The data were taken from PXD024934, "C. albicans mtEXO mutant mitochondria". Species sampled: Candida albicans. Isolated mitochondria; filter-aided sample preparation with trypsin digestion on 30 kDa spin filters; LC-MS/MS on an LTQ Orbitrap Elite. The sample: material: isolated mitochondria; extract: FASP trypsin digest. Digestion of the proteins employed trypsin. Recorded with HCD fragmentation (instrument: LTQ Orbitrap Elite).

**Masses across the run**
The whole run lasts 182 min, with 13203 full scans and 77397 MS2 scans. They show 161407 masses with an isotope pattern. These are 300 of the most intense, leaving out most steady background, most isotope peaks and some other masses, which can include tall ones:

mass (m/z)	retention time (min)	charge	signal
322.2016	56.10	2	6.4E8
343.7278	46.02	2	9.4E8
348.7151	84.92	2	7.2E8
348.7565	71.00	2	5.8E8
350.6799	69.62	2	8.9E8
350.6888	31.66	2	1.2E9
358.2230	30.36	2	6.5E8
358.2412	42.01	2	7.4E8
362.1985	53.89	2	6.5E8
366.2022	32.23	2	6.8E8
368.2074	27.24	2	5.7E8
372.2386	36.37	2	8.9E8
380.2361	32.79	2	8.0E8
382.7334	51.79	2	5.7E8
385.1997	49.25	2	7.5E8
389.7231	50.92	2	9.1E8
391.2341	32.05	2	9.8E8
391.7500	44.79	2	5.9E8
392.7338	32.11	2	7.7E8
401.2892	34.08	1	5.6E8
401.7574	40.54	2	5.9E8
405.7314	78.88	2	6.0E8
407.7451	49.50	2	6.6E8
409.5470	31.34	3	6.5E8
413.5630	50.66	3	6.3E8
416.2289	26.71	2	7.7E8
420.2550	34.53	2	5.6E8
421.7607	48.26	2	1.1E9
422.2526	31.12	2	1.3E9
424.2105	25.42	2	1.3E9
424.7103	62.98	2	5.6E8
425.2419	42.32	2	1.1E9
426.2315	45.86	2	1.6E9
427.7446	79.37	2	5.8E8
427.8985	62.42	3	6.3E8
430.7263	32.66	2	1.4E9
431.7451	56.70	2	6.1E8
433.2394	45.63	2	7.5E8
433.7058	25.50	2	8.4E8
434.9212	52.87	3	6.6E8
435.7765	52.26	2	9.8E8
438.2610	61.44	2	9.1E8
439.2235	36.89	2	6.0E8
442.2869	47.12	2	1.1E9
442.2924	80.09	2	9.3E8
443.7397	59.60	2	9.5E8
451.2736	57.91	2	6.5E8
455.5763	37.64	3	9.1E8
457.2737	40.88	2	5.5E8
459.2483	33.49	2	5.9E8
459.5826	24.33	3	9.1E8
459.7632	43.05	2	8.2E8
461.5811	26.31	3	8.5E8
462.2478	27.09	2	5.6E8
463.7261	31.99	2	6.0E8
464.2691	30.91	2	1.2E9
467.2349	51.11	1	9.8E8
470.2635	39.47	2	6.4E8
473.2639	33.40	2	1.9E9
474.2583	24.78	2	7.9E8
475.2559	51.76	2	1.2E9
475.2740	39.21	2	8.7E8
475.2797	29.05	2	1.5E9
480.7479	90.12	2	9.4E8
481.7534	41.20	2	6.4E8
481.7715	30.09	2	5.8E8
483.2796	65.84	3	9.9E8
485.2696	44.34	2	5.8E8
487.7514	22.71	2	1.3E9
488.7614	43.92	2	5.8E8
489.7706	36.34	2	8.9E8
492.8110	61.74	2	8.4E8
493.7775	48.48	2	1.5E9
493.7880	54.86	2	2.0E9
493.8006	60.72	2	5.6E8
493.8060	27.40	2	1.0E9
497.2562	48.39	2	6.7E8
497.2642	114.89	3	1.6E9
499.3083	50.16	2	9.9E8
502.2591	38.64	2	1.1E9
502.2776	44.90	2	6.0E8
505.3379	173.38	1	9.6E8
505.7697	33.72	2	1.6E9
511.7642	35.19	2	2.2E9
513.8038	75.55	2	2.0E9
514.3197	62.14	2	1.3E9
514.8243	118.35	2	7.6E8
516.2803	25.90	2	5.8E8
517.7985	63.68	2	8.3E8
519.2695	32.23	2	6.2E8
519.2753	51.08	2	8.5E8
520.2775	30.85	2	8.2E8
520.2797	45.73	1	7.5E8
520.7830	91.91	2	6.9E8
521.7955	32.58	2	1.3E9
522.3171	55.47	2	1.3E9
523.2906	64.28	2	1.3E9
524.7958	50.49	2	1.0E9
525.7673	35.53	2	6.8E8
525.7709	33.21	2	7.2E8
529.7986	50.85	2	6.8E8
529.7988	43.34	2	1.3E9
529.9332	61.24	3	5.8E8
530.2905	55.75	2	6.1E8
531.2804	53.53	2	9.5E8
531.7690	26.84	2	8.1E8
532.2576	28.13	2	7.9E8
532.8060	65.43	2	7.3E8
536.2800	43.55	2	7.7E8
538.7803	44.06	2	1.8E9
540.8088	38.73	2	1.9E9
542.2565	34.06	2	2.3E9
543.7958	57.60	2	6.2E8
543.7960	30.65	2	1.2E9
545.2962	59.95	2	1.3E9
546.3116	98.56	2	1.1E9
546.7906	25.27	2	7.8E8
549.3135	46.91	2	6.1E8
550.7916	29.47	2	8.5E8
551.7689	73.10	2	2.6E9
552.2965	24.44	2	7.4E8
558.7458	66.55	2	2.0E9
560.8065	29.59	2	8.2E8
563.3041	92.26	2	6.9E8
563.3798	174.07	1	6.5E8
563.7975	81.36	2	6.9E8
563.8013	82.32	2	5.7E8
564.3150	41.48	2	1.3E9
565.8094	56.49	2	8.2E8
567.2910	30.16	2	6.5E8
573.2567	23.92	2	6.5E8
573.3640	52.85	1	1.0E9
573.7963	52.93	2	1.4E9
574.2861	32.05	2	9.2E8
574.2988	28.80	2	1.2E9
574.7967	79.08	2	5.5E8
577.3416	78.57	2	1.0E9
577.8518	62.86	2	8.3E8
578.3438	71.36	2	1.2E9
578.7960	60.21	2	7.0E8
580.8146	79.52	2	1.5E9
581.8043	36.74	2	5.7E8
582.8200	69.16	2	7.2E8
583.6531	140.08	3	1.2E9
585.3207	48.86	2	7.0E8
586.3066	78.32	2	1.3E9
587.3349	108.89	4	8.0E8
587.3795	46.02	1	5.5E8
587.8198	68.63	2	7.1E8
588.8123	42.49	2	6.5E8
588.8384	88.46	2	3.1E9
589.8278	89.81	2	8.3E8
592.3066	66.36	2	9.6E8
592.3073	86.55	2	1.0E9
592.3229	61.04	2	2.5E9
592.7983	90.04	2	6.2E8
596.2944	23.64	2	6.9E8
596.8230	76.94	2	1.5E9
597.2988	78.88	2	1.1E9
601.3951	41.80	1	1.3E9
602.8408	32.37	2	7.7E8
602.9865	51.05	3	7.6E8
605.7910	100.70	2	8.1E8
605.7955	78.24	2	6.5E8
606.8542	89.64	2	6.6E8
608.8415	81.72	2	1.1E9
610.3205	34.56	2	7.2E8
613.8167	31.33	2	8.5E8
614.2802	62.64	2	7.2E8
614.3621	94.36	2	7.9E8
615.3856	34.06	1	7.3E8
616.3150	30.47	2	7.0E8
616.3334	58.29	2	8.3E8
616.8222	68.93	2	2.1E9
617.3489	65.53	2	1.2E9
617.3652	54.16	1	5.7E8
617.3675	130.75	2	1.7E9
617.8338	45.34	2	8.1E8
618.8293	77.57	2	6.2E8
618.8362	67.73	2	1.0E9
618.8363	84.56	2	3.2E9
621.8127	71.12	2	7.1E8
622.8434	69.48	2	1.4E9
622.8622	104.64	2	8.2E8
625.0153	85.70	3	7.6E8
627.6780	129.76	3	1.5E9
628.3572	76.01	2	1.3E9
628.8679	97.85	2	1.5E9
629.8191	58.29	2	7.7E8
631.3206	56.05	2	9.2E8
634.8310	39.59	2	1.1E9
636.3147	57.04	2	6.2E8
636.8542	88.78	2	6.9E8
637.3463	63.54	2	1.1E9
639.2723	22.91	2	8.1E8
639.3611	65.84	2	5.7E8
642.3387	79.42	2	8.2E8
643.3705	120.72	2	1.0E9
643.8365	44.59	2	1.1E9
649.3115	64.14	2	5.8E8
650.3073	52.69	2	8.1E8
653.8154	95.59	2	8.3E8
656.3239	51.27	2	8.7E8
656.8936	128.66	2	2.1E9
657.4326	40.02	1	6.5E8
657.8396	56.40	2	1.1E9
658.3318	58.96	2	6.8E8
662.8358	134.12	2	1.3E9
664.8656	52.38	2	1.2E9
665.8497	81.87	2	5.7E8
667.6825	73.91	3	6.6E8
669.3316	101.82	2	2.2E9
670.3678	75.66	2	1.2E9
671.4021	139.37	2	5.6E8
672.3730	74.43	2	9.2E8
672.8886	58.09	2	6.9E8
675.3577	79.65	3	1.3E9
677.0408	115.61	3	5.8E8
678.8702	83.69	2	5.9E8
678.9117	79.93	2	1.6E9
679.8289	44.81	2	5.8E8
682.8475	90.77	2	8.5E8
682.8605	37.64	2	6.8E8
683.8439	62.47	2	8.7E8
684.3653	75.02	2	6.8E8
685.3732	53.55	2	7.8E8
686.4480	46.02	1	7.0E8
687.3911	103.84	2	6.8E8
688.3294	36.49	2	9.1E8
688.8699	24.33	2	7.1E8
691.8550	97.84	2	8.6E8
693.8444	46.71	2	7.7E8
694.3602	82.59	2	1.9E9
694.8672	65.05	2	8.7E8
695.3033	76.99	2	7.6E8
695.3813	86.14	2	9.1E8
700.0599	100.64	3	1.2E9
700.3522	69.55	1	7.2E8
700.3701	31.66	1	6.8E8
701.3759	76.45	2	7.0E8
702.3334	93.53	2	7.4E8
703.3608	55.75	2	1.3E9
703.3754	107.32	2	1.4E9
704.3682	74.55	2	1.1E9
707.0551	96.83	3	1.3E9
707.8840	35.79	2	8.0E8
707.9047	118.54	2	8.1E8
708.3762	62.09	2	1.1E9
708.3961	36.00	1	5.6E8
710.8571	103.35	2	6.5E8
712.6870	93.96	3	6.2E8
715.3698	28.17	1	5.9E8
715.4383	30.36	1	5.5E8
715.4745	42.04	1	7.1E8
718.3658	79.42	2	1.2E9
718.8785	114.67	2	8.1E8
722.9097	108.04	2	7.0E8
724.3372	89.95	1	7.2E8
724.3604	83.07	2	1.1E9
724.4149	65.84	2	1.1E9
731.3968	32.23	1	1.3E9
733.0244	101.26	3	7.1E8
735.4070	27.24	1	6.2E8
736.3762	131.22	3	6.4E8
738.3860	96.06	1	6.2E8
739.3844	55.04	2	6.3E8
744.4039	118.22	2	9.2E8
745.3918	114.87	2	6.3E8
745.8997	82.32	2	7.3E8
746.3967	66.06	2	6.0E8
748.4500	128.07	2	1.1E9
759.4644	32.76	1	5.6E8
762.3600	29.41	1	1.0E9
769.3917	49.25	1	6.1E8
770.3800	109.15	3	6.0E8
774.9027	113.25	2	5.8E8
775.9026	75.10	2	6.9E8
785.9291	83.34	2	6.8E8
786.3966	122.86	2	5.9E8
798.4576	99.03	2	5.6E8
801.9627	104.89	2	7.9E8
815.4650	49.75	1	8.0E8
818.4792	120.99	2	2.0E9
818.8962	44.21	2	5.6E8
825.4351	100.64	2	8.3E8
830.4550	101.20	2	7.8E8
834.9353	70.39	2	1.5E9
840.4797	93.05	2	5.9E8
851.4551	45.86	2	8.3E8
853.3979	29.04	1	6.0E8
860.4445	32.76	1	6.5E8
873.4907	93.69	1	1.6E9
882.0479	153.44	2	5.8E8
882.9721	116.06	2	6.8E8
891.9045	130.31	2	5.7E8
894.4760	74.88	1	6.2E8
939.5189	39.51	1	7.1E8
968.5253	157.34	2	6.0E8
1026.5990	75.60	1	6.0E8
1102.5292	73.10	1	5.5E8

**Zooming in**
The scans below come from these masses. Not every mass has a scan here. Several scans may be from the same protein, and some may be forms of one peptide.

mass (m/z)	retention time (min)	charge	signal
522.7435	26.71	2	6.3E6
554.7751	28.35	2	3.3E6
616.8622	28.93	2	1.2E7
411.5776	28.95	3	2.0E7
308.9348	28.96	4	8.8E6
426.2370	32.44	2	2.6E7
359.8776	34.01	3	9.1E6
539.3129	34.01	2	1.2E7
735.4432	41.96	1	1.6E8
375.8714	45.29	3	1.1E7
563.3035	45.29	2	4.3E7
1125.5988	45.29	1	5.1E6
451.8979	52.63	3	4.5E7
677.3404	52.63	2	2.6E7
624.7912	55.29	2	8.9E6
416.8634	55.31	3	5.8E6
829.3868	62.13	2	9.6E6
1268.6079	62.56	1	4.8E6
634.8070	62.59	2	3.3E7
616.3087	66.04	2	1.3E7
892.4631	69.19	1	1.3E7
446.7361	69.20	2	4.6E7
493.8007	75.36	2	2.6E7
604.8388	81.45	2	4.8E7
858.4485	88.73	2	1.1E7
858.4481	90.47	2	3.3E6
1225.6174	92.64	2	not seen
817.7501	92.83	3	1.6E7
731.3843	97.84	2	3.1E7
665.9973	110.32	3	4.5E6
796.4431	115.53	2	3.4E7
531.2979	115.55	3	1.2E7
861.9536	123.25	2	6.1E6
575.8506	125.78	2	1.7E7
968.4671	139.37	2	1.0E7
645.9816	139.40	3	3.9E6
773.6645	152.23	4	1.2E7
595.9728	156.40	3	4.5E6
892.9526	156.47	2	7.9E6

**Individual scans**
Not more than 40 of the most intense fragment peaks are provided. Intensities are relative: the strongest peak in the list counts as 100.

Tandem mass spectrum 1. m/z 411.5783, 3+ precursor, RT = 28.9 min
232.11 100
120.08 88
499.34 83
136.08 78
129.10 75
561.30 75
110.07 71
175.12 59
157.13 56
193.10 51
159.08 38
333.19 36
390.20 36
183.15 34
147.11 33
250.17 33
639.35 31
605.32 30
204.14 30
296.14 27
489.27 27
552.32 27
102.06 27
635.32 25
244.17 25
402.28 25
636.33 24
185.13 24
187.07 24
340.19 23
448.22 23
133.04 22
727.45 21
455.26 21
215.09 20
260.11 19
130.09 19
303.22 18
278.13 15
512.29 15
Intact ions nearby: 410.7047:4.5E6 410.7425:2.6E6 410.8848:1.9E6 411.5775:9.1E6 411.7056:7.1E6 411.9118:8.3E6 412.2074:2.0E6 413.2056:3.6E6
Candidate: ASHPIEVPVKR 99%
Fragment matches: 175.12 y1 | 303.22 y2 | 402.28 y3 | 499.34 y4 | 250.17 y4 2+ | 727.45 y6 | 159.08 b2 | 296.14 b3 | 635.32 b6 | 278.13 b3-H2O | 340.19 int. PIE | 102.06 imm. E | 110.07 imm. H

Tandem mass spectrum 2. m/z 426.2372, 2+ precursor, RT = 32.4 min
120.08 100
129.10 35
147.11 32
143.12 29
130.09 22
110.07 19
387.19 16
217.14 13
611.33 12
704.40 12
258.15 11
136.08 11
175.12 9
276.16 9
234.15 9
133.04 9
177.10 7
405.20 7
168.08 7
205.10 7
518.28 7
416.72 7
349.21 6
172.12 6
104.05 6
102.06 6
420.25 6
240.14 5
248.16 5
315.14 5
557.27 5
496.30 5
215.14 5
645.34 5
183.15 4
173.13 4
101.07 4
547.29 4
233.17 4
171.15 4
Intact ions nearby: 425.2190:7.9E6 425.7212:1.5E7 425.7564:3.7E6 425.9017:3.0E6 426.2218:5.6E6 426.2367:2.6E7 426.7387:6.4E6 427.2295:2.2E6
Candidate: FGNLATTK 99%
Fragment matches: 147.11 y1 | 248.16 y2 | 349.21 y3 | 420.25 y4 | 704.40 y7 | 205.10 b2 | 129.10 y1-H2O | 130.09 y1-NH3 | 177.10 a2 | 120.08 imm. F

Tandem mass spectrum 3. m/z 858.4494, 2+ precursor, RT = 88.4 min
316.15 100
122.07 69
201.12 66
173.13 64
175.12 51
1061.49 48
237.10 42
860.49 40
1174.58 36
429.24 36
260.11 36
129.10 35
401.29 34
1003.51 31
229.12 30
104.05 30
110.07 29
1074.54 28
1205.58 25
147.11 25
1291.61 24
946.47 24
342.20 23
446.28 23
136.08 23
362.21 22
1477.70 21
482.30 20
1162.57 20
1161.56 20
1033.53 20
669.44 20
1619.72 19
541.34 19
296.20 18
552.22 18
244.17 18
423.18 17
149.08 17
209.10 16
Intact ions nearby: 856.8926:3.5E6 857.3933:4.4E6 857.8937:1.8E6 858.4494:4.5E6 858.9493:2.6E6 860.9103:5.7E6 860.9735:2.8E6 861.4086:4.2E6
Candidate: TVDLLIDADNANVNTK 99%
Fragment matches: 147.11 y1 | 362.21 y3 | 946.47 y9 | 1061.49 y10 | 1174.58 y11 | 201.12 b2 | 316.15 b3 | 429.24 b4 | 129.10 y1-H2O | 173.13 a2 | 342.20 int. DLL

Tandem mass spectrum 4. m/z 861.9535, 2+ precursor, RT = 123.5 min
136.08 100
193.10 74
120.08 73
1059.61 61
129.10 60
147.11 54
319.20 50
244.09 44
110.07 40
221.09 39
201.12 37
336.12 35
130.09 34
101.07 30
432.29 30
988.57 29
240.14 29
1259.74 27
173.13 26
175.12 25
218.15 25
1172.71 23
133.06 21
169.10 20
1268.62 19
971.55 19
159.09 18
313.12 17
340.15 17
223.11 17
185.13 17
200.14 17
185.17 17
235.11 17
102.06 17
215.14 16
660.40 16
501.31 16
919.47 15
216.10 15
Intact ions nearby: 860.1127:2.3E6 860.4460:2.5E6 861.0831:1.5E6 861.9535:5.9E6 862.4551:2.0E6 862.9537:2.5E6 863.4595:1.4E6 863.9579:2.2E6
Candidate: GYDQSLAQSLDIITAK 99%
Fragment matches: 147.11 y1 | 218.15 y2 | 319.20 y3 | 432.29 y4 | 660.40 y6 | 988.57 y9 | 1059.61 y10 | 1172.71 y11 | 1259.74 y12 | 221.09 b2 | 336.12 b3 | 129.10 y1-H2O | 130.09 y1-NH3 | 200.14 y2-H2O | 201.12 y2-NH3 | 971.55 y9-NH3 | 193.10 a2 | 185.13 int. LA | 215.14 int. IT | 216.10 int. QS | 244.09 int. DQ | 101.07 imm. Q | 136.08 imm. Y

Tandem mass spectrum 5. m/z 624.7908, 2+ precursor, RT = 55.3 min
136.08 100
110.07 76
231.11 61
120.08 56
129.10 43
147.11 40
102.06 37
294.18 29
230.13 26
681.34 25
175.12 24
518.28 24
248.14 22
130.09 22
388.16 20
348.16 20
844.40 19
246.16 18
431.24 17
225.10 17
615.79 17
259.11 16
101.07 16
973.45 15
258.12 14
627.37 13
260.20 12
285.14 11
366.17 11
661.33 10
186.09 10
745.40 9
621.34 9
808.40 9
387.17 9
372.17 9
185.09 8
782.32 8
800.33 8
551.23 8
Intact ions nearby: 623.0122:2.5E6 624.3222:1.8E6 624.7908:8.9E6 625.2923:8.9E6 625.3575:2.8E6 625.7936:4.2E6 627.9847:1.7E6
Candidate: QFEYYSHFK 99%
Fragment matches: 147.11 y1 | 294.18 y2 | 431.24 y3 | 518.28 y4 | 681.34 y5 | 844.40 y6 | 973.45 y7 | 129.10 y1-H2O | 130.09 y1-NH3 | 258.12 b2-H2O | 259.11 b2-NH3 | 387.17 b3-H2O | 388.16 b3-NH3 | 800.33 b6-H2O | 101.07 a1 | 248.14 a2 | 615.79 parent-H2O 2+ | 225.10 int. SH | 285.14 int. HF | 372.17 int. SHF | 551.23 int. YYSH | 102.06 imm. E | 110.07 imm. H | 120.08 imm. F | 136.08 imm. Y

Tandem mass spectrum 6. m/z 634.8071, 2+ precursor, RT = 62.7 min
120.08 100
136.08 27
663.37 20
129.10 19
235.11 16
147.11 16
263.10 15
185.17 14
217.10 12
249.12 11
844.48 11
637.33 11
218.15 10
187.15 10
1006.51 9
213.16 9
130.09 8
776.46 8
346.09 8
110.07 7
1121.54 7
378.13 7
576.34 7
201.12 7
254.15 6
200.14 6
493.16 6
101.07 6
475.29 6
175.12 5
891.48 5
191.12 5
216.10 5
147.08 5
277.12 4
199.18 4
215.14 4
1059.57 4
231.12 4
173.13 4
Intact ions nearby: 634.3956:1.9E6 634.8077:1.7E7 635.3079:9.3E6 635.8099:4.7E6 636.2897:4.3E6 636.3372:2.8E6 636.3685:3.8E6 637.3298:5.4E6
Candidate: FDDDLSTGSIAK 99%
Fragment matches: 147.11 y1 | 218.15 y2 | 475.29 y5 | 576.34 y6 | 663.37 y7 | 776.46 y8 | 891.48 y9 | 1006.51 y10 | 1121.54 y11 | 263.10 b2 | 378.13 b3 | 493.16 b4 | 129.10 y1-H2O | 130.09 y1-NH3 | 200.14 y2-H2O | 201.12 y2-NH3 | 235.11 a2 | 346.09 int. DDD | 120.08 imm. F

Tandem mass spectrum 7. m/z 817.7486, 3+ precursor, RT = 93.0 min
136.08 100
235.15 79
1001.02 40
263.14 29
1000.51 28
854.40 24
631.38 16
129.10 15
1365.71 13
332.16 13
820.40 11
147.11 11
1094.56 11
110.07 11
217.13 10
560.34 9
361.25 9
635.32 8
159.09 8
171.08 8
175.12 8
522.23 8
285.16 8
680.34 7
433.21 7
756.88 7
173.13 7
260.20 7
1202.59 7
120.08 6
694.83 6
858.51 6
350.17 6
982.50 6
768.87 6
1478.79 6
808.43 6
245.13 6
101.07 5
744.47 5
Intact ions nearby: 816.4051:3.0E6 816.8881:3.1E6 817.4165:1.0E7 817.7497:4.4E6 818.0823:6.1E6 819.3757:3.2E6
Candidate: VYSTPGTEHLGEYSANIAAQTLK isolated at M+1 99%
Fragment matches: 147.11 y1 | 260.20 y2 | 361.25 y3 | 560.34 y5 | 631.38 y6 | 744.47 y7 | 858.51 y8 | 1365.71 y13 | 1478.79 y14 | 808.43 y15 2+ | 1000.51 y19 2+ | 1094.56 y21 2+ | 263.14 b2 | 350.17 b3 | 129.10 y1-H2O | 245.13 b2-H2O | 332.16 b3-H2O | 433.21 b4-H2O | 235.15 a2 | 522.23 int. PGTEH | 635.32 int. PGTEHL | 101.07 imm. Q | 110.07 imm. H | 136.08 imm. Y | 1001.02 y19 2+ isotope

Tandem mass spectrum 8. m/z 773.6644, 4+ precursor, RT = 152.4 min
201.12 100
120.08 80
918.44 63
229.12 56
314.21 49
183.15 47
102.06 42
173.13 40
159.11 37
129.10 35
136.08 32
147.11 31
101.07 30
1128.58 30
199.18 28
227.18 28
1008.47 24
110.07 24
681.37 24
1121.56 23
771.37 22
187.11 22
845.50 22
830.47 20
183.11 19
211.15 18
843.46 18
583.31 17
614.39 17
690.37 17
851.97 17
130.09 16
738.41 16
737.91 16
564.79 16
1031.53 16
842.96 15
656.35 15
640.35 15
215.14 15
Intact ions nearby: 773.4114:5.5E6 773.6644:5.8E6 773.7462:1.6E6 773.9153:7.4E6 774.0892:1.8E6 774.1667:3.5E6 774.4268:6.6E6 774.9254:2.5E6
Candidate: EVLPTNVKPLHYDLTIEPIFDNFTFK isolated at M+1 85% or another sequence or form 15%
Fragment matches: 147.11 y1 | 656.35 y5 | 771.37 y6 | 918.44 y7 | 1031.53 y8 | 1128.58 y9 | 564.79 y9 2+ | 229.12 b2 | 129.10 y1-H2O | 130.09 y1-NH3 | 851.97 b15-H2O 2+ | 102.06 a1 | 201.12 a2 | 314.21 a3 | 183.15 int. LP-CO | 211.15 int. LP | 215.14 int. LT | 110.07 imm. H | 120.08 imm. F | 136.08 imm. Y

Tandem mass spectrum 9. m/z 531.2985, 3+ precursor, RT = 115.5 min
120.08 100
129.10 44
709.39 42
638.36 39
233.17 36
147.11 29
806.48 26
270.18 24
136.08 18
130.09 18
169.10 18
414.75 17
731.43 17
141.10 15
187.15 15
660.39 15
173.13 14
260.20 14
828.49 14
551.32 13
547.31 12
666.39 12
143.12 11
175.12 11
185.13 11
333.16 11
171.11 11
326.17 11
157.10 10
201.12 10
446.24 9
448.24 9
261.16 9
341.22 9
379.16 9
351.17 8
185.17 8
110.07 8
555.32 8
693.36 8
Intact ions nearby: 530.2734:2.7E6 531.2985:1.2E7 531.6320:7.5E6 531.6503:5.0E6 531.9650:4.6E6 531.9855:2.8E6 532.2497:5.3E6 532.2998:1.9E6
Candidate: VGLVADAGSLASSGFIK 99%
Fragment matches: 147.11 y1 | 260.20 y2 | 551.32 y5 | 638.36 y6 | 709.39 y7 | 157.10 b2 | 270.18 b3 | 555.32 b6 | 130.09 y1-NH3 | 129.10 a2 | 143.12 int. GL-CO | 171.11 int. GL | 173.13 int. SL-CO | 185.13 int. LA | 201.12 int. SL | 233.17 int. FI-CO | 261.16 int. FI | 341.22 int. GLVA | 379.16 int. SSGF | 120.08 imm. F

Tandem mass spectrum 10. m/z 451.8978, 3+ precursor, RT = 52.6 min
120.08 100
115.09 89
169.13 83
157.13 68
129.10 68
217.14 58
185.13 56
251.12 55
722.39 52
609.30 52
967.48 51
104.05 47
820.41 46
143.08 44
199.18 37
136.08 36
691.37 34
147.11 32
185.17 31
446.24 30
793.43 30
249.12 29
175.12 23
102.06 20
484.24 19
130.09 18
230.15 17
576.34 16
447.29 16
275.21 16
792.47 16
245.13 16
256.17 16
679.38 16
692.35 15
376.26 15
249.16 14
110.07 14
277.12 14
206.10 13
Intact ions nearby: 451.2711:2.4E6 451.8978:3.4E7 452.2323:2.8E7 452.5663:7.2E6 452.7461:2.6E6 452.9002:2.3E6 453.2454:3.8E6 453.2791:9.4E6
Candidate: AALMFEDEATKK 99%
Fragment matches: 147.11 y1 | 275.21 y2 | 376.26 y3 | 447.29 y4 | 576.34 y5 | 691.37 y6 | 820.41 y7 | 967.48 y8 | 484.24 y8 2+ | 143.08 b2 | 256.17 b3 | 129.10 y1-H2O | 130.09 y1-NH3 | 115.09 a2 | 102.06 imm. E | 104.05 imm. M | 120.08 imm. F

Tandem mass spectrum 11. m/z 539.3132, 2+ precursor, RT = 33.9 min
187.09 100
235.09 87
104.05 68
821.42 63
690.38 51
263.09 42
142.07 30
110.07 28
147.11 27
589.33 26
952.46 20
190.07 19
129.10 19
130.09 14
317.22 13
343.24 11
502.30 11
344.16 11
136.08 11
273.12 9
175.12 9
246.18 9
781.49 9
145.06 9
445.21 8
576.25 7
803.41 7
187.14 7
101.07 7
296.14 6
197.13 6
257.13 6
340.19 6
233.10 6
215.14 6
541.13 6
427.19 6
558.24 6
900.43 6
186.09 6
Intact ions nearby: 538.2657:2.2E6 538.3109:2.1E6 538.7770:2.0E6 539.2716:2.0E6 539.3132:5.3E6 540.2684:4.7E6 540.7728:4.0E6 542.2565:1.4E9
Candidate: ASHPIEVPVK isolated at M+1 60% or another sequence or form 40%
Fragment matches: 147.11 y1 | 246.18 y2 | 343.24 y3 | 781.49 y7 | 296.14 b3 | 129.10 y1-H2O | 130.09 y1-NH3 | 110.07 imm. H

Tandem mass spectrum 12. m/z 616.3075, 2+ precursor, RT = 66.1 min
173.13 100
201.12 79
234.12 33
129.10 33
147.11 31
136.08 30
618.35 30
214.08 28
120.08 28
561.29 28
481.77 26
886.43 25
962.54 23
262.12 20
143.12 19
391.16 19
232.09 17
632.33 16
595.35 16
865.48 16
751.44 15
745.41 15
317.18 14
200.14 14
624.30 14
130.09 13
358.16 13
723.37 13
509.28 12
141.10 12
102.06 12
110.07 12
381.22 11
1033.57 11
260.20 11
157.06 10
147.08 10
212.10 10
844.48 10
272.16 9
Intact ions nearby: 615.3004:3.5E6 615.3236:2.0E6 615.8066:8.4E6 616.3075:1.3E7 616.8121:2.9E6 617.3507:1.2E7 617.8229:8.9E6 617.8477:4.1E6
Candidate: SSGIYVDGASFK isolated at M+1 99%
Fragment matches: 147.11 y1 | 381.22 y3 | 509.28 y5 | 624.30 y6 | 723.37 y7 | 886.43 y8 | 232.09 b3 | 129.10 y1-H2O | 130.09 y1-NH3 | 157.06 b2-H2O | 214.08 b3-H2O | 147.08 a2 | 120.08 imm. F | 136.08 imm. Y

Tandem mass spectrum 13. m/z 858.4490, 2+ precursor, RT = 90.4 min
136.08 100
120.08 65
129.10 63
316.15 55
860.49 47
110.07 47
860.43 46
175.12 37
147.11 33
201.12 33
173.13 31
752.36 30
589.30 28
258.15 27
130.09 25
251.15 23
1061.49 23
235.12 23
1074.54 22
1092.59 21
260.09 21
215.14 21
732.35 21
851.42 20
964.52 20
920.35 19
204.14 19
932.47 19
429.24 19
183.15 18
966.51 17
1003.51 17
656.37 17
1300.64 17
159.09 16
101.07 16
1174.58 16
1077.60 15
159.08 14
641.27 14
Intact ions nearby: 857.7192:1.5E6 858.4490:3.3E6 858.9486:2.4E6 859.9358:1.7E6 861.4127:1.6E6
The same precursor as scan 3, but 2 min later. Shared peaks include that scan's b2, b3, b4, y1, y10 and y11.
Candidate: TVDLLIDADNANVNTK 90%
Fragment matches: 147.11 y1 | 1061.49 y10 | 1174.58 y11 | 201.12 b2 | 316.15 b3 | 429.24 b4 | 129.10 y1-H2O | 130.09 y1-NH3 | 173.13 a2

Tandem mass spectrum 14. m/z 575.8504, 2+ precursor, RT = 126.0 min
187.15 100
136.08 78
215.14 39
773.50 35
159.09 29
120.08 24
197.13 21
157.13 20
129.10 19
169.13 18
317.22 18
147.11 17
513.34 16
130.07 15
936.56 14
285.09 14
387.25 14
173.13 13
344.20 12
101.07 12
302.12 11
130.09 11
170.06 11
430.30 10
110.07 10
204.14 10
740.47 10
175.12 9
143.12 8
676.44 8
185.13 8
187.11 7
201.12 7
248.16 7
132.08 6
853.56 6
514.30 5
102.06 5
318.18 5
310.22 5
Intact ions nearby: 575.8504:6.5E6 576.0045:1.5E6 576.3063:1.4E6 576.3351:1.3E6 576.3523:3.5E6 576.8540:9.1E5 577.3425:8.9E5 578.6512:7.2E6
Candidate: TLYPVFLGLK 99%
Fragment matches: 147.11 y1 | 317.22 y3 | 430.30 y4 | 676.44 y6 | 773.50 y7 | 387.25 y7 2+ | 936.56 y8 | 215.14 b2 | 129.10 y1-H2O | 130.09 y1-NH3 | 197.13 b2-H2O | 187.15 a2 | 318.18 int. FLG | 344.20 int. PVF | 120.08 imm. F | 136.08 imm. Y

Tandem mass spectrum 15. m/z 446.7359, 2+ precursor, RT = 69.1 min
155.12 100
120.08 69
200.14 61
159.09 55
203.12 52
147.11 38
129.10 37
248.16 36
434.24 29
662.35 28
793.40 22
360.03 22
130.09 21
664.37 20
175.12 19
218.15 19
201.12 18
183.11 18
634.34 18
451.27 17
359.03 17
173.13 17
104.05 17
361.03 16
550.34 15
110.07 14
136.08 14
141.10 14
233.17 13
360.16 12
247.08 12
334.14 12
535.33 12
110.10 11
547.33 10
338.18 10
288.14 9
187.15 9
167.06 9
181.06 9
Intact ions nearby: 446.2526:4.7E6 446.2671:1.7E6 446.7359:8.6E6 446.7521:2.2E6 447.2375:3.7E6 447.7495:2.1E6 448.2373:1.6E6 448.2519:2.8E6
Candidate: VMDIWTK 99%
Fragment matches: 147.11 y1 | 248.16 y2 | 434.24 y3 | 547.33 y4 | 662.35 y5 | 793.40 y6 | 129.10 y1-H2O | 130.09 y1-NH3 | 203.12 a2 | 360.16 int. MDI | 104.05 imm. M | 159.09 imm. W

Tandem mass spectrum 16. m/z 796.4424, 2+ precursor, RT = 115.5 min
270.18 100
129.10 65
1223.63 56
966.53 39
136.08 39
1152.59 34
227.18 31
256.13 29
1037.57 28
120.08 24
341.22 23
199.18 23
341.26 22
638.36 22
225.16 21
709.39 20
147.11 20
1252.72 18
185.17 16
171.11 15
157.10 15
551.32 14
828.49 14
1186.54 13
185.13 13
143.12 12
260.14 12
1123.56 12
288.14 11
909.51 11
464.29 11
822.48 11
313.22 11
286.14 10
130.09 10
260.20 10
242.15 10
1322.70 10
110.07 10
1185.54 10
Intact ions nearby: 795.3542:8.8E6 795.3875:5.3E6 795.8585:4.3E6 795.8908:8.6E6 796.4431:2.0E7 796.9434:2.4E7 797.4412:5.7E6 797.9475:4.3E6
The same neutral mass as scan 9, in a different charge state and at about the same time. Recurring here: that scan's b2, b3, y1, y2, y5, y6 and y7.
Candidate: VGLVADAGSLASSGFIK 99%
Fragment matches: 147.11 y1 | 260.20 y2 | 464.29 y4 | 551.32 y5 | 638.36 y6 | 709.39 y7 | 822.48 y8 | 909.51 y9 | 966.53 y10 | 1037.57 y11 | 1152.59 y12 | 1223.63 y13 | 1322.70 y14 | 157.10 b2 | 270.18 b3 | 130.09 y1-NH3 | 129.10 a2 | 143.12 int. GL-CO | 171.11 int. GL | 185.13 int. LA | 286.14 int. VAD | 341.22 int. GLVA | 120.08 imm. F

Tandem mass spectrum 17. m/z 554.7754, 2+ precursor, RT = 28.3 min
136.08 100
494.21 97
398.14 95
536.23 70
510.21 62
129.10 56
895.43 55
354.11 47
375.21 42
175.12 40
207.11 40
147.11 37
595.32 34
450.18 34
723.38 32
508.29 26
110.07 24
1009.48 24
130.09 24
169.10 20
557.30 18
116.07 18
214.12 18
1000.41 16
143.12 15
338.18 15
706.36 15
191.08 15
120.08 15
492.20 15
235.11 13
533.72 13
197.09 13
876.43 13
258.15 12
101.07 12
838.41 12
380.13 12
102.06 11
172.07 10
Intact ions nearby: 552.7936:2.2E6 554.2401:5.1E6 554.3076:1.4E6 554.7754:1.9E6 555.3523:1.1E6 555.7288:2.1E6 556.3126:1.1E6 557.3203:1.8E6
Candidate: VNGDQSGIYR 99%
Fragment matches: 175.12 y1 | 338.18 y2 | 508.29 y4 | 595.32 y5 | 723.38 y6 | 838.41 y7 | 895.43 y8 | 1009.48 y9 | 214.12 b2 | 706.36 y6-NH3 | 197.09 b2-NH3 | 258.15 int. SGI | 101.07 imm. Q | 136.08 imm. Y

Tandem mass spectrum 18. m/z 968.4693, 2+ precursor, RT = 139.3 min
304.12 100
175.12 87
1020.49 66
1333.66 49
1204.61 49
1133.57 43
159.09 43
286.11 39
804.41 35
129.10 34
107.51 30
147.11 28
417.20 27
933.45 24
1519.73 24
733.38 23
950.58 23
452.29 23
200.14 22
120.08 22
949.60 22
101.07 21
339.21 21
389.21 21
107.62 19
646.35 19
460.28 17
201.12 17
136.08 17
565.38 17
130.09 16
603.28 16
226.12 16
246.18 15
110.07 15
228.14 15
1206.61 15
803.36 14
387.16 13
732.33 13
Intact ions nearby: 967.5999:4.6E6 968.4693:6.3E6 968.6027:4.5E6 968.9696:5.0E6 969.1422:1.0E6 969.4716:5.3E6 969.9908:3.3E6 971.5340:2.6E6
Candidate: TSDLWEALSEASGEDVVK 99%
Fragment matches: 147.11 y1 | 246.18 y2 | 460.28 y4 | 646.35 y6 | 733.38 y7 | 804.41 y8 | 933.45 y9 | 1020.49 y10 | 1133.57 y11 | 1204.61 y12 | 1333.66 y13 | 1519.73 y14 | 304.12 b3 | 417.20 b4 | 603.28 b5 | 732.33 b6 | 803.36 b7 | 129.10 y1-H2O | 130.09 y1-NH3 | 286.11 b3-H2O | 389.21 a4 | 201.12 int. LS | 159.09 imm. W

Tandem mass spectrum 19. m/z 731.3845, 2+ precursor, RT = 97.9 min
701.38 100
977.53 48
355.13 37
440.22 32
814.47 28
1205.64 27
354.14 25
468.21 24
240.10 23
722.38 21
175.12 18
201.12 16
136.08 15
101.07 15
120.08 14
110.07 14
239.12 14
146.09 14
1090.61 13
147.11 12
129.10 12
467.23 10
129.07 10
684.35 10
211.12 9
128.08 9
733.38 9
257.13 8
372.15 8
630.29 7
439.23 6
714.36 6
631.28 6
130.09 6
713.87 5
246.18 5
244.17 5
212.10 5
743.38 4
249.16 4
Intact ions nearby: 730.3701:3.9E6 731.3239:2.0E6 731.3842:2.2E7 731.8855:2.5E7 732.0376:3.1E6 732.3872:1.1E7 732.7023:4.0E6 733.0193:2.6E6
Candidate: QQDIYIPMQGLR 99%
Fragment matches: 175.12 y1 | 701.38 y6 | 814.47 y7 | 977.53 y8 | 1090.61 y9 | 1205.64 y10 | 257.13 b2 | 372.15 b3 | 684.35 y6-NH3 | 239.12 b2-H2O | 240.10 b2-NH3 | 354.14 b3-H2O | 355.13 b3-NH3 | 467.23 b4-H2O | 468.21 b4-NH3 | 630.29 b5-H2O | 743.38 b6-H2O | 101.07 a1 | 722.38 parent-H2O 2+ | 136.08 imm. Y

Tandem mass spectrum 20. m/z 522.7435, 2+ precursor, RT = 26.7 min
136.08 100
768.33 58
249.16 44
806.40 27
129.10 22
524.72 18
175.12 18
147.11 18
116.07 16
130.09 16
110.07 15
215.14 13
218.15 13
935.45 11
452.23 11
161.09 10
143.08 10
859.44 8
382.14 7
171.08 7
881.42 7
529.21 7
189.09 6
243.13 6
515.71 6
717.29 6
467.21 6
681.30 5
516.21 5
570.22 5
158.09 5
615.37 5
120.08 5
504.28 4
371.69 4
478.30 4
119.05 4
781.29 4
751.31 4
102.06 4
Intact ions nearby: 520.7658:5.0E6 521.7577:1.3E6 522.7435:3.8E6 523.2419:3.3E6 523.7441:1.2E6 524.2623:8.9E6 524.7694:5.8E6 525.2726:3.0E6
Candidate: YISNDNYR 99%
Fragment matches: 175.12 y1 | 452.23 y3 | 681.30 y5 | 768.33 y6 | 881.42 y7 | 158.09 y1-NH3 | 751.31 y6-NH3 | 249.16 a2 | 136.08 imm. Y

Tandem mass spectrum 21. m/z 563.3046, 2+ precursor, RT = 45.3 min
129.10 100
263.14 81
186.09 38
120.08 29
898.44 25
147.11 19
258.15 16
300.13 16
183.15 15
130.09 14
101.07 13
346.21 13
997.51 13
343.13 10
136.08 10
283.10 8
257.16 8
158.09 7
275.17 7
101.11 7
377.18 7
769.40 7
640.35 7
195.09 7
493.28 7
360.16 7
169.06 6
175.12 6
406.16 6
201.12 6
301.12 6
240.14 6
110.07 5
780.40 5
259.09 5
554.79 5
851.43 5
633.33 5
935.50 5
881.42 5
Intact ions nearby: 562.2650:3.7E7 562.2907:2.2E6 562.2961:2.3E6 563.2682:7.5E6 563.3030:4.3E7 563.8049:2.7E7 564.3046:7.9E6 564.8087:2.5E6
Candidate: KVEEFFAQK 99%
Fragment matches: 147.11 y1 | 275.17 y2 | 346.21 y3 | 493.28 y4 | 640.35 y5 | 769.40 y6 | 898.44 y7 | 997.51 y8 | 633.33 b5 | 780.40 b6 | 851.43 b7 | 129.10 y1-H2O | 130.09 y1-NH3 | 257.16 y2-H2O | 258.15 y2-NH3 | 881.42 y7-NH3 | 101.11 a1 | 554.79 parent-NH3 2+ | 406.16 int. EEF | 101.07 imm. Q | 120.08 imm. F

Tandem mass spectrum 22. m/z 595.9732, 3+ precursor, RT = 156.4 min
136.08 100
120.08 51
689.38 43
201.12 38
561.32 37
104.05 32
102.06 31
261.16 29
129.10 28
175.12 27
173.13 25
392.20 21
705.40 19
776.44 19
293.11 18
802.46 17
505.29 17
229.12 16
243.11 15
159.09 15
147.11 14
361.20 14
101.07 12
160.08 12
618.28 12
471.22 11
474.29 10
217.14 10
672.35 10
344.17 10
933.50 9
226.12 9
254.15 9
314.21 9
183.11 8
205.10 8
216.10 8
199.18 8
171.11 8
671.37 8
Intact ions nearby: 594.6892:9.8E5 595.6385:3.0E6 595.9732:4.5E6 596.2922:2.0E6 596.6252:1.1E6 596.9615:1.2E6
Candidate: VENQFYEVASLLMNK isolated at M+1 99%
Fragment matches: 147.11 y1 | 261.16 y2 | 392.20 y3 | 505.29 y4 | 705.40 y6 | 776.44 y7 | 229.12 b2 | 471.22 b4 | 129.10 y1-H2O | 201.12 a2 | 171.11 int. VA | 243.11 int. NQ | 293.11 int. YE | 314.21 int. SLL | 101.07 imm. Q | 102.06 imm. E | 104.05 imm. M | 120.08 imm. F | 136.08 imm. Y

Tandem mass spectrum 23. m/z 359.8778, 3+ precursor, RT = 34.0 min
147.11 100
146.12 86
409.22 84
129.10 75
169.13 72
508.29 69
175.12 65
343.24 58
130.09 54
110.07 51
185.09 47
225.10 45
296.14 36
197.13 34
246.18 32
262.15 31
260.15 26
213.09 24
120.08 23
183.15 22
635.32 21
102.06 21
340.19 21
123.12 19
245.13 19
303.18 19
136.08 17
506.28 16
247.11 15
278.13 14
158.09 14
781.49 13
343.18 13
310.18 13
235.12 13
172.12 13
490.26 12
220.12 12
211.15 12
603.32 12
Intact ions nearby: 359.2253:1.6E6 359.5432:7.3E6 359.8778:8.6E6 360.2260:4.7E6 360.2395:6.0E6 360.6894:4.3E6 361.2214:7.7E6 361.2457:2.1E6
Candidate: ASHPIEVPVK isolated at M+1 99%
Fragment matches: 147.11 y1 | 246.18 y2 | 343.24 y3 | 172.12 y3 2+ | 781.49 y7 | 296.14 b3 | 506.28 b5 | 635.32 b6 | 129.10 y1-H2O | 130.09 y1-NH3 | 278.13 b3-H2O | 340.19 int. PIE | 102.06 imm. E | 110.07 imm. H

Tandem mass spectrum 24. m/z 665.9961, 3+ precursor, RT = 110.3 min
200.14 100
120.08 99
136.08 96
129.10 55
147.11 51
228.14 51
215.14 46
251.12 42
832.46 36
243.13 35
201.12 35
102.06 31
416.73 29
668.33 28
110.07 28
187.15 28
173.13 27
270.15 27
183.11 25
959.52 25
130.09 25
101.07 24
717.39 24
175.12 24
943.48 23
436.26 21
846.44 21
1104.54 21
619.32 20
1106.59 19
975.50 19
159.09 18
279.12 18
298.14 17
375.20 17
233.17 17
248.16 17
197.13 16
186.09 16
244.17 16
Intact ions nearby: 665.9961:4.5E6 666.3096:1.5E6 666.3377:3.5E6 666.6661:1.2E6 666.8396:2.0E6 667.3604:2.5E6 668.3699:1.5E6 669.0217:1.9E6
Candidate: SSLFASAANAEDPEAVAFAK 60% or another sequence or form 40%
Fragment matches: 147.11 y1 | 183.11 y3 2+ | 436.26 y4 | 832.46 y8 | 416.73 y8 2+ | 129.10 y1-H2O | 130.09 y1-NH3 | 200.14 y2-H2O | 201.12 y2-NH3 | 717.39 y7-H2O | 270.15 b3-H2O | 298.14 int. PEA | 102.06 imm. E | 120.08 imm. F

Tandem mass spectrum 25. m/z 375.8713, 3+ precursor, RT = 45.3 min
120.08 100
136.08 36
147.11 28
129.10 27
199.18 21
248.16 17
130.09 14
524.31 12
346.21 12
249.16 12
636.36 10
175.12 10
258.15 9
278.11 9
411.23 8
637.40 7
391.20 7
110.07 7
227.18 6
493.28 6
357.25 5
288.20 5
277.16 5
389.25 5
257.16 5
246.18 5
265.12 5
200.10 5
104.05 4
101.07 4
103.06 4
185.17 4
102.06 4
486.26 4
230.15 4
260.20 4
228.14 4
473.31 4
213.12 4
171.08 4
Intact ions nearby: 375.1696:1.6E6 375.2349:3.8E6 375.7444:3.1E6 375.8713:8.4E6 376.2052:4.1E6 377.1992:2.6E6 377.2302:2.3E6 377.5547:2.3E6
Same neutral mass as scan 21, at another charge and at about the same time. The peaks in common include scan 21's y1, y3 and y4.
Candidate: KVEEFFAQK 99%
Fragment matches: 147.11 y1 | 346.21 y3 | 493.28 y4 | 486.26 b4 | 129.10 y1-H2O | 130.09 y1-NH3 | 257.16 y2-H2O | 258.15 y2-NH3 | 101.07 imm. Q | 102.06 imm. E | 120.08 imm. F

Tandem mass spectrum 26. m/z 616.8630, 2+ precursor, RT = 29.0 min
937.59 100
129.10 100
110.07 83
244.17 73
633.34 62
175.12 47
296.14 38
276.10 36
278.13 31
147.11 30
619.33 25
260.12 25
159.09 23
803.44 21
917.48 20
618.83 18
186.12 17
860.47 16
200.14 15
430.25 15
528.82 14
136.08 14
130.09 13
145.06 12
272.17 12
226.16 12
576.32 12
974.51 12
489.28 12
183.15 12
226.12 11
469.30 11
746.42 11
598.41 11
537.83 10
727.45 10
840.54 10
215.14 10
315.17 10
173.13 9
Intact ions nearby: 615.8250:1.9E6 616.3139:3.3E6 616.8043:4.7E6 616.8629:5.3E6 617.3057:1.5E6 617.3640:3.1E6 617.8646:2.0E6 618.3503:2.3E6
Same neutral mass as scan 1, at another charge and at about the same time. The peaks in common include that scan's b3, y1 and y6.
Candidate: ASHPIEVPVKR 99%
Fragment matches: 175.12 y1 | 598.41 y5 | 727.45 y6 | 840.54 y7 | 937.59 y8 | 469.30 y8 2+ | 537.83 y9 2+ | 296.14 b3 | 528.82 y9-H2O 2+ | 278.13 b3-H2O | 110.07 imm. H

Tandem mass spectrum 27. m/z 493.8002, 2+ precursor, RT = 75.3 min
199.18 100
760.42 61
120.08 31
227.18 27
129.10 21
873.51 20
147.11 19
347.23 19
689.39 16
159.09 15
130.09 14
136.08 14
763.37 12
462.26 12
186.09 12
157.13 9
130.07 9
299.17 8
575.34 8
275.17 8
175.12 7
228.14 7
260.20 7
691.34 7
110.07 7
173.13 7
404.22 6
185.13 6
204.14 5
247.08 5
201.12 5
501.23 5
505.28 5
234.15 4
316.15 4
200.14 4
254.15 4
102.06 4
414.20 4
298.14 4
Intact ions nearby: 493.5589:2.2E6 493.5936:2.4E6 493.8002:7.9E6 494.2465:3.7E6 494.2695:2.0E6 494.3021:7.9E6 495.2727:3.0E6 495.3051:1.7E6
Candidate: ILANLDSLK 99%
Fragment matches: 147.11 y1 | 260.20 y2 | 347.23 y3 | 462.26 y4 | 575.34 y5 | 689.39 y6 | 760.42 y7 | 873.51 y8 | 227.18 b2 | 129.10 y1-H2O | 130.09 y1-NH3 | 199.18 a2 | 157.13 int. LA-CO | 173.13 int. SL-CO | 185.13 int. LA | 186.09 int. AN | 200.14 int. NL-CO | 201.12 int. SL | 228.14 int. NL | 298.14 int. LDS-H2O | 299.17 int. LAN | 316.15 int. LDS | 414.20 int. ANLD

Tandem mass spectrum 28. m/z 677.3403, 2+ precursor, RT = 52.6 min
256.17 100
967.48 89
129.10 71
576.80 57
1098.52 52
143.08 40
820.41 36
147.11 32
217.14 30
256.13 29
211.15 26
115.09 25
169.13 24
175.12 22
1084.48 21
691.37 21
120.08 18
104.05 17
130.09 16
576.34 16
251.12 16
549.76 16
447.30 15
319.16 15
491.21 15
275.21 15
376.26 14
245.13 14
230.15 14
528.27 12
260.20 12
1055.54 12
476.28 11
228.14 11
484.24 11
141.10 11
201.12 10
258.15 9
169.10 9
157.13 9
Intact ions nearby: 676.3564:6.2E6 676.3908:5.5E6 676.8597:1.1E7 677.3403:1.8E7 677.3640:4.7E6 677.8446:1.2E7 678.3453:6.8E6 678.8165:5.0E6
Same neutral mass as scan 10, in a different charge state and at about the same time. Shared peaks include scan 10's y2, y3, y4, y5, y6, y7, y8 and y8 2+.
Candidate: AALMFEDEATKK 99%
Fragment matches: 147.11 y1 | 275.21 y2 | 376.26 y3 | 447.30 y4 | 576.34 y5 | 691.37 y6 | 820.41 y7 | 967.48 y8 | 484.24 y8 2+ | 1098.52 y9 | 549.76 y9 2+ | 143.08 b2 | 256.17 b3 | 129.10 y1-H2O | 130.09 y1-NH3 | 115.09 a2 | 217.14 int. LM-CO | 230.15 int. TK | 245.13 int. LM | 104.05 imm. M | 120.08 imm. F

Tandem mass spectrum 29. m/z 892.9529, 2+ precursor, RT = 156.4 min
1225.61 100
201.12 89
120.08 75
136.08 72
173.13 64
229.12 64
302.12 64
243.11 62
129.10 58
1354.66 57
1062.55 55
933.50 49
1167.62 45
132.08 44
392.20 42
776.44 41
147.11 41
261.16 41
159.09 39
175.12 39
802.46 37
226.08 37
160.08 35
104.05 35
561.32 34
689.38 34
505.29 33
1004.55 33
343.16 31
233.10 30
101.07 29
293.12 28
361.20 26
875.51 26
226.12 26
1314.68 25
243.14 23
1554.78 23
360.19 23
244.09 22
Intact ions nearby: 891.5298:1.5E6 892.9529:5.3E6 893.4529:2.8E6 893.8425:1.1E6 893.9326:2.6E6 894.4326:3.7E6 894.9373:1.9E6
Candidate: VENQFYEVASLLMNK 99%
Fragment matches: 147.11 y1 | 261.16 y2 | 392.20 y3 | 505.29 y4 | 776.44 y7 | 875.51 y8 | 1004.55 y9 | 1167.62 y10 | 1314.68 y11 | 229.12 b2 | 343.16 b3 | 129.10 y1-H2O | 201.12 a2 | 226.08 int. EN-H2O | 243.11 int. NQ | 244.09 int. EN | 293.12 int. YE | 101.07 imm. Q | 104.05 imm. M | 120.08 imm. F | 136.08 imm. Y

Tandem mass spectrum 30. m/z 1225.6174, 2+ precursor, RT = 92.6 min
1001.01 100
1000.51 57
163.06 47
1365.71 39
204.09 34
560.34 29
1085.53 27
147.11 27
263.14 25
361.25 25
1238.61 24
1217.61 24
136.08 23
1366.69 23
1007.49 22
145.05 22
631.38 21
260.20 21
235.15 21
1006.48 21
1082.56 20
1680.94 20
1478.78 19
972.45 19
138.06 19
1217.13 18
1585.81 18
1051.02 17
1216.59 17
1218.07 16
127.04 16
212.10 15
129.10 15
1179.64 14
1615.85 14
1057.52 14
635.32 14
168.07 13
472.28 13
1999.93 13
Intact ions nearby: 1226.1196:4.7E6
Candidate: VYSTPGTEHLGEYSANIAAQTLK 99%
Fragment matches: 147.11 y1 | 260.20 y2 | 361.25 y3 | 560.34 y5 | 631.38 y6 | 1179.64 y11 | 1365.71 y13 | 1615.85 y15 | 1000.51 y19 2+ | 263.14 b2 | 972.45 b9 | 1085.53 b10 | 129.10 y1-H2O | 472.28 y4-NH3 | 235.15 a2 | 635.32 int. PGTEHL | 136.08 imm. Y | 1001.01 y19 2+ isotope

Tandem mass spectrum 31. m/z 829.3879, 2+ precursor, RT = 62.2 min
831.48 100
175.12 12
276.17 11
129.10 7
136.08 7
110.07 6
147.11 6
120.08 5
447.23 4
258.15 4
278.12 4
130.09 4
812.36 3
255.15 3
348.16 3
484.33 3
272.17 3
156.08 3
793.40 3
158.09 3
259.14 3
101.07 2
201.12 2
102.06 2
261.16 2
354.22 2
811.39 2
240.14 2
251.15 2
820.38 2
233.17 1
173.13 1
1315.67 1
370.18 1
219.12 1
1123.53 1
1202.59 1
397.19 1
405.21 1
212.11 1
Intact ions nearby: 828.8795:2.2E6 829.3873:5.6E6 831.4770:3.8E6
Candidate: RGFGFIDNSEEEEK isolated at M+1 60% or another sequence or form 40%
Fragment matches: 147.11 y1 | 793.40 b7 | 1123.53 b10 | 129.10 y1-H2O | 130.09 y1-NH3 | 258.15 y2-H2O | 102.06 imm. E | 120.08 imm. F

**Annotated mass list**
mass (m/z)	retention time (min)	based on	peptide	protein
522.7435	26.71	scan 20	YISNDNYR	APE2
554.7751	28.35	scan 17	VNGDQSGIYR	a variant or close relative of APE2
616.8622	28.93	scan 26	ASHPIEVPVKR	APE2
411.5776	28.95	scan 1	ASHPIEVPVKR	APE2
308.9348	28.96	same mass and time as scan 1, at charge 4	ASHPIEVPVKR	APE2
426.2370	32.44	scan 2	FGNLATTK	NUP82
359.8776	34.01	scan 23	ASHPIEVPVK isolated at M+1	APE2
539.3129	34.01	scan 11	ASHPIEVPVK isolated at M+1 (uncertain)	APE2, if the peptide is right
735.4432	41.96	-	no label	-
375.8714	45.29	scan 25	KVEEFFAQK	APE2
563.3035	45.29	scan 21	KVEEFFAQK	APE2
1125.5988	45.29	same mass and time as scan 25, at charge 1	KVEEFFAQK	APE2
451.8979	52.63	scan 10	AALMFEDEATKK	APE2
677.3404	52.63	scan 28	AALMFEDEATKK	APE2
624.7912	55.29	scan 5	QFEYYSHFK	NUP82
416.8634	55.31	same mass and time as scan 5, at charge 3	QFEYYSHFK	NUP82
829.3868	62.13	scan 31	RGFGFIDNSEEEEK isolated at M+1 (uncertain)	NUP82, if the peptide is right
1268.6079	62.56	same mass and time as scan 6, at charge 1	FDDDLSTGSIAK	APE2
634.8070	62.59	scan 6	FDDDLSTGSIAK	APE2
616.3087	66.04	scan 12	SSGIYVDGASFK isolated at M+1	NUP82
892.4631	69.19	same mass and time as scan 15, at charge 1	VMDIWTK	APE2
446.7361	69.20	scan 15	VMDIWTK	APE2
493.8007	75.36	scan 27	ILANLDSLK	NUP82
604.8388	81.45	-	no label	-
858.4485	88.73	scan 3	TVDLLIDADNANVNTK	APE2
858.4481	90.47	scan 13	TVDLLIDADNANVNTK	APE2
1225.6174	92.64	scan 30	VYSTPGTEHLGEYSANIAAQTLK	APE2
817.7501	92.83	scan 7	VYSTPGTEHLGEYSANIAAQTLK isolated at M+1	APE2
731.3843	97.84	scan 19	QQDIYIPMQGLR	APE2
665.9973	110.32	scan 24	SSLFASAANAEDPEAVAFAK (uncertain)	APE2, if the peptide is right
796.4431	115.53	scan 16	VGLVADAGSLASSGFIK	APE2
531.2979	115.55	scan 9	VGLVADAGSLASSGFIK	APE2
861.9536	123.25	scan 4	GYDQSLAQSLDIITAK	APE2
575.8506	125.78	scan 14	TLYPVFLGLK	APE2
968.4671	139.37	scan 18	TSDLWEALSEASGEDVVK	APE2
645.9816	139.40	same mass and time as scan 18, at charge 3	TSDLWEALSEASGEDVVK	APE2
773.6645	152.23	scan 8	EVLPTNVKPLHYDLTIEPIFDNFTFK isolated at M+1	APE2
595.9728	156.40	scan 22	VENQFYEVASLLMNK isolated at M+1	NUP82
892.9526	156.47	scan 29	VENQFYEVASLLMNK	NUP82

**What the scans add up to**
- Scans 1, 3, 4, 6, 7, 8, 9, 10, 13, 14, 15, 16, 17, 18, 19, 20, 21, 23, 25, 26, 28 and 30: 16 peptides of Aminopeptidase 2 (APE2, Q59KZ1) or of its close relatives. Scans 11 and 24 may belong here too.
- Scans 2, 5, 12, 22, 27 and 29: 5 peptides of Linker nucleoporin (NUP82, A0A1D8PQA2). These scans cover residues 76-90, 115-126, 222-229, 269-277 and 633-641 of its 798 residues. Scan 31 may belong here too.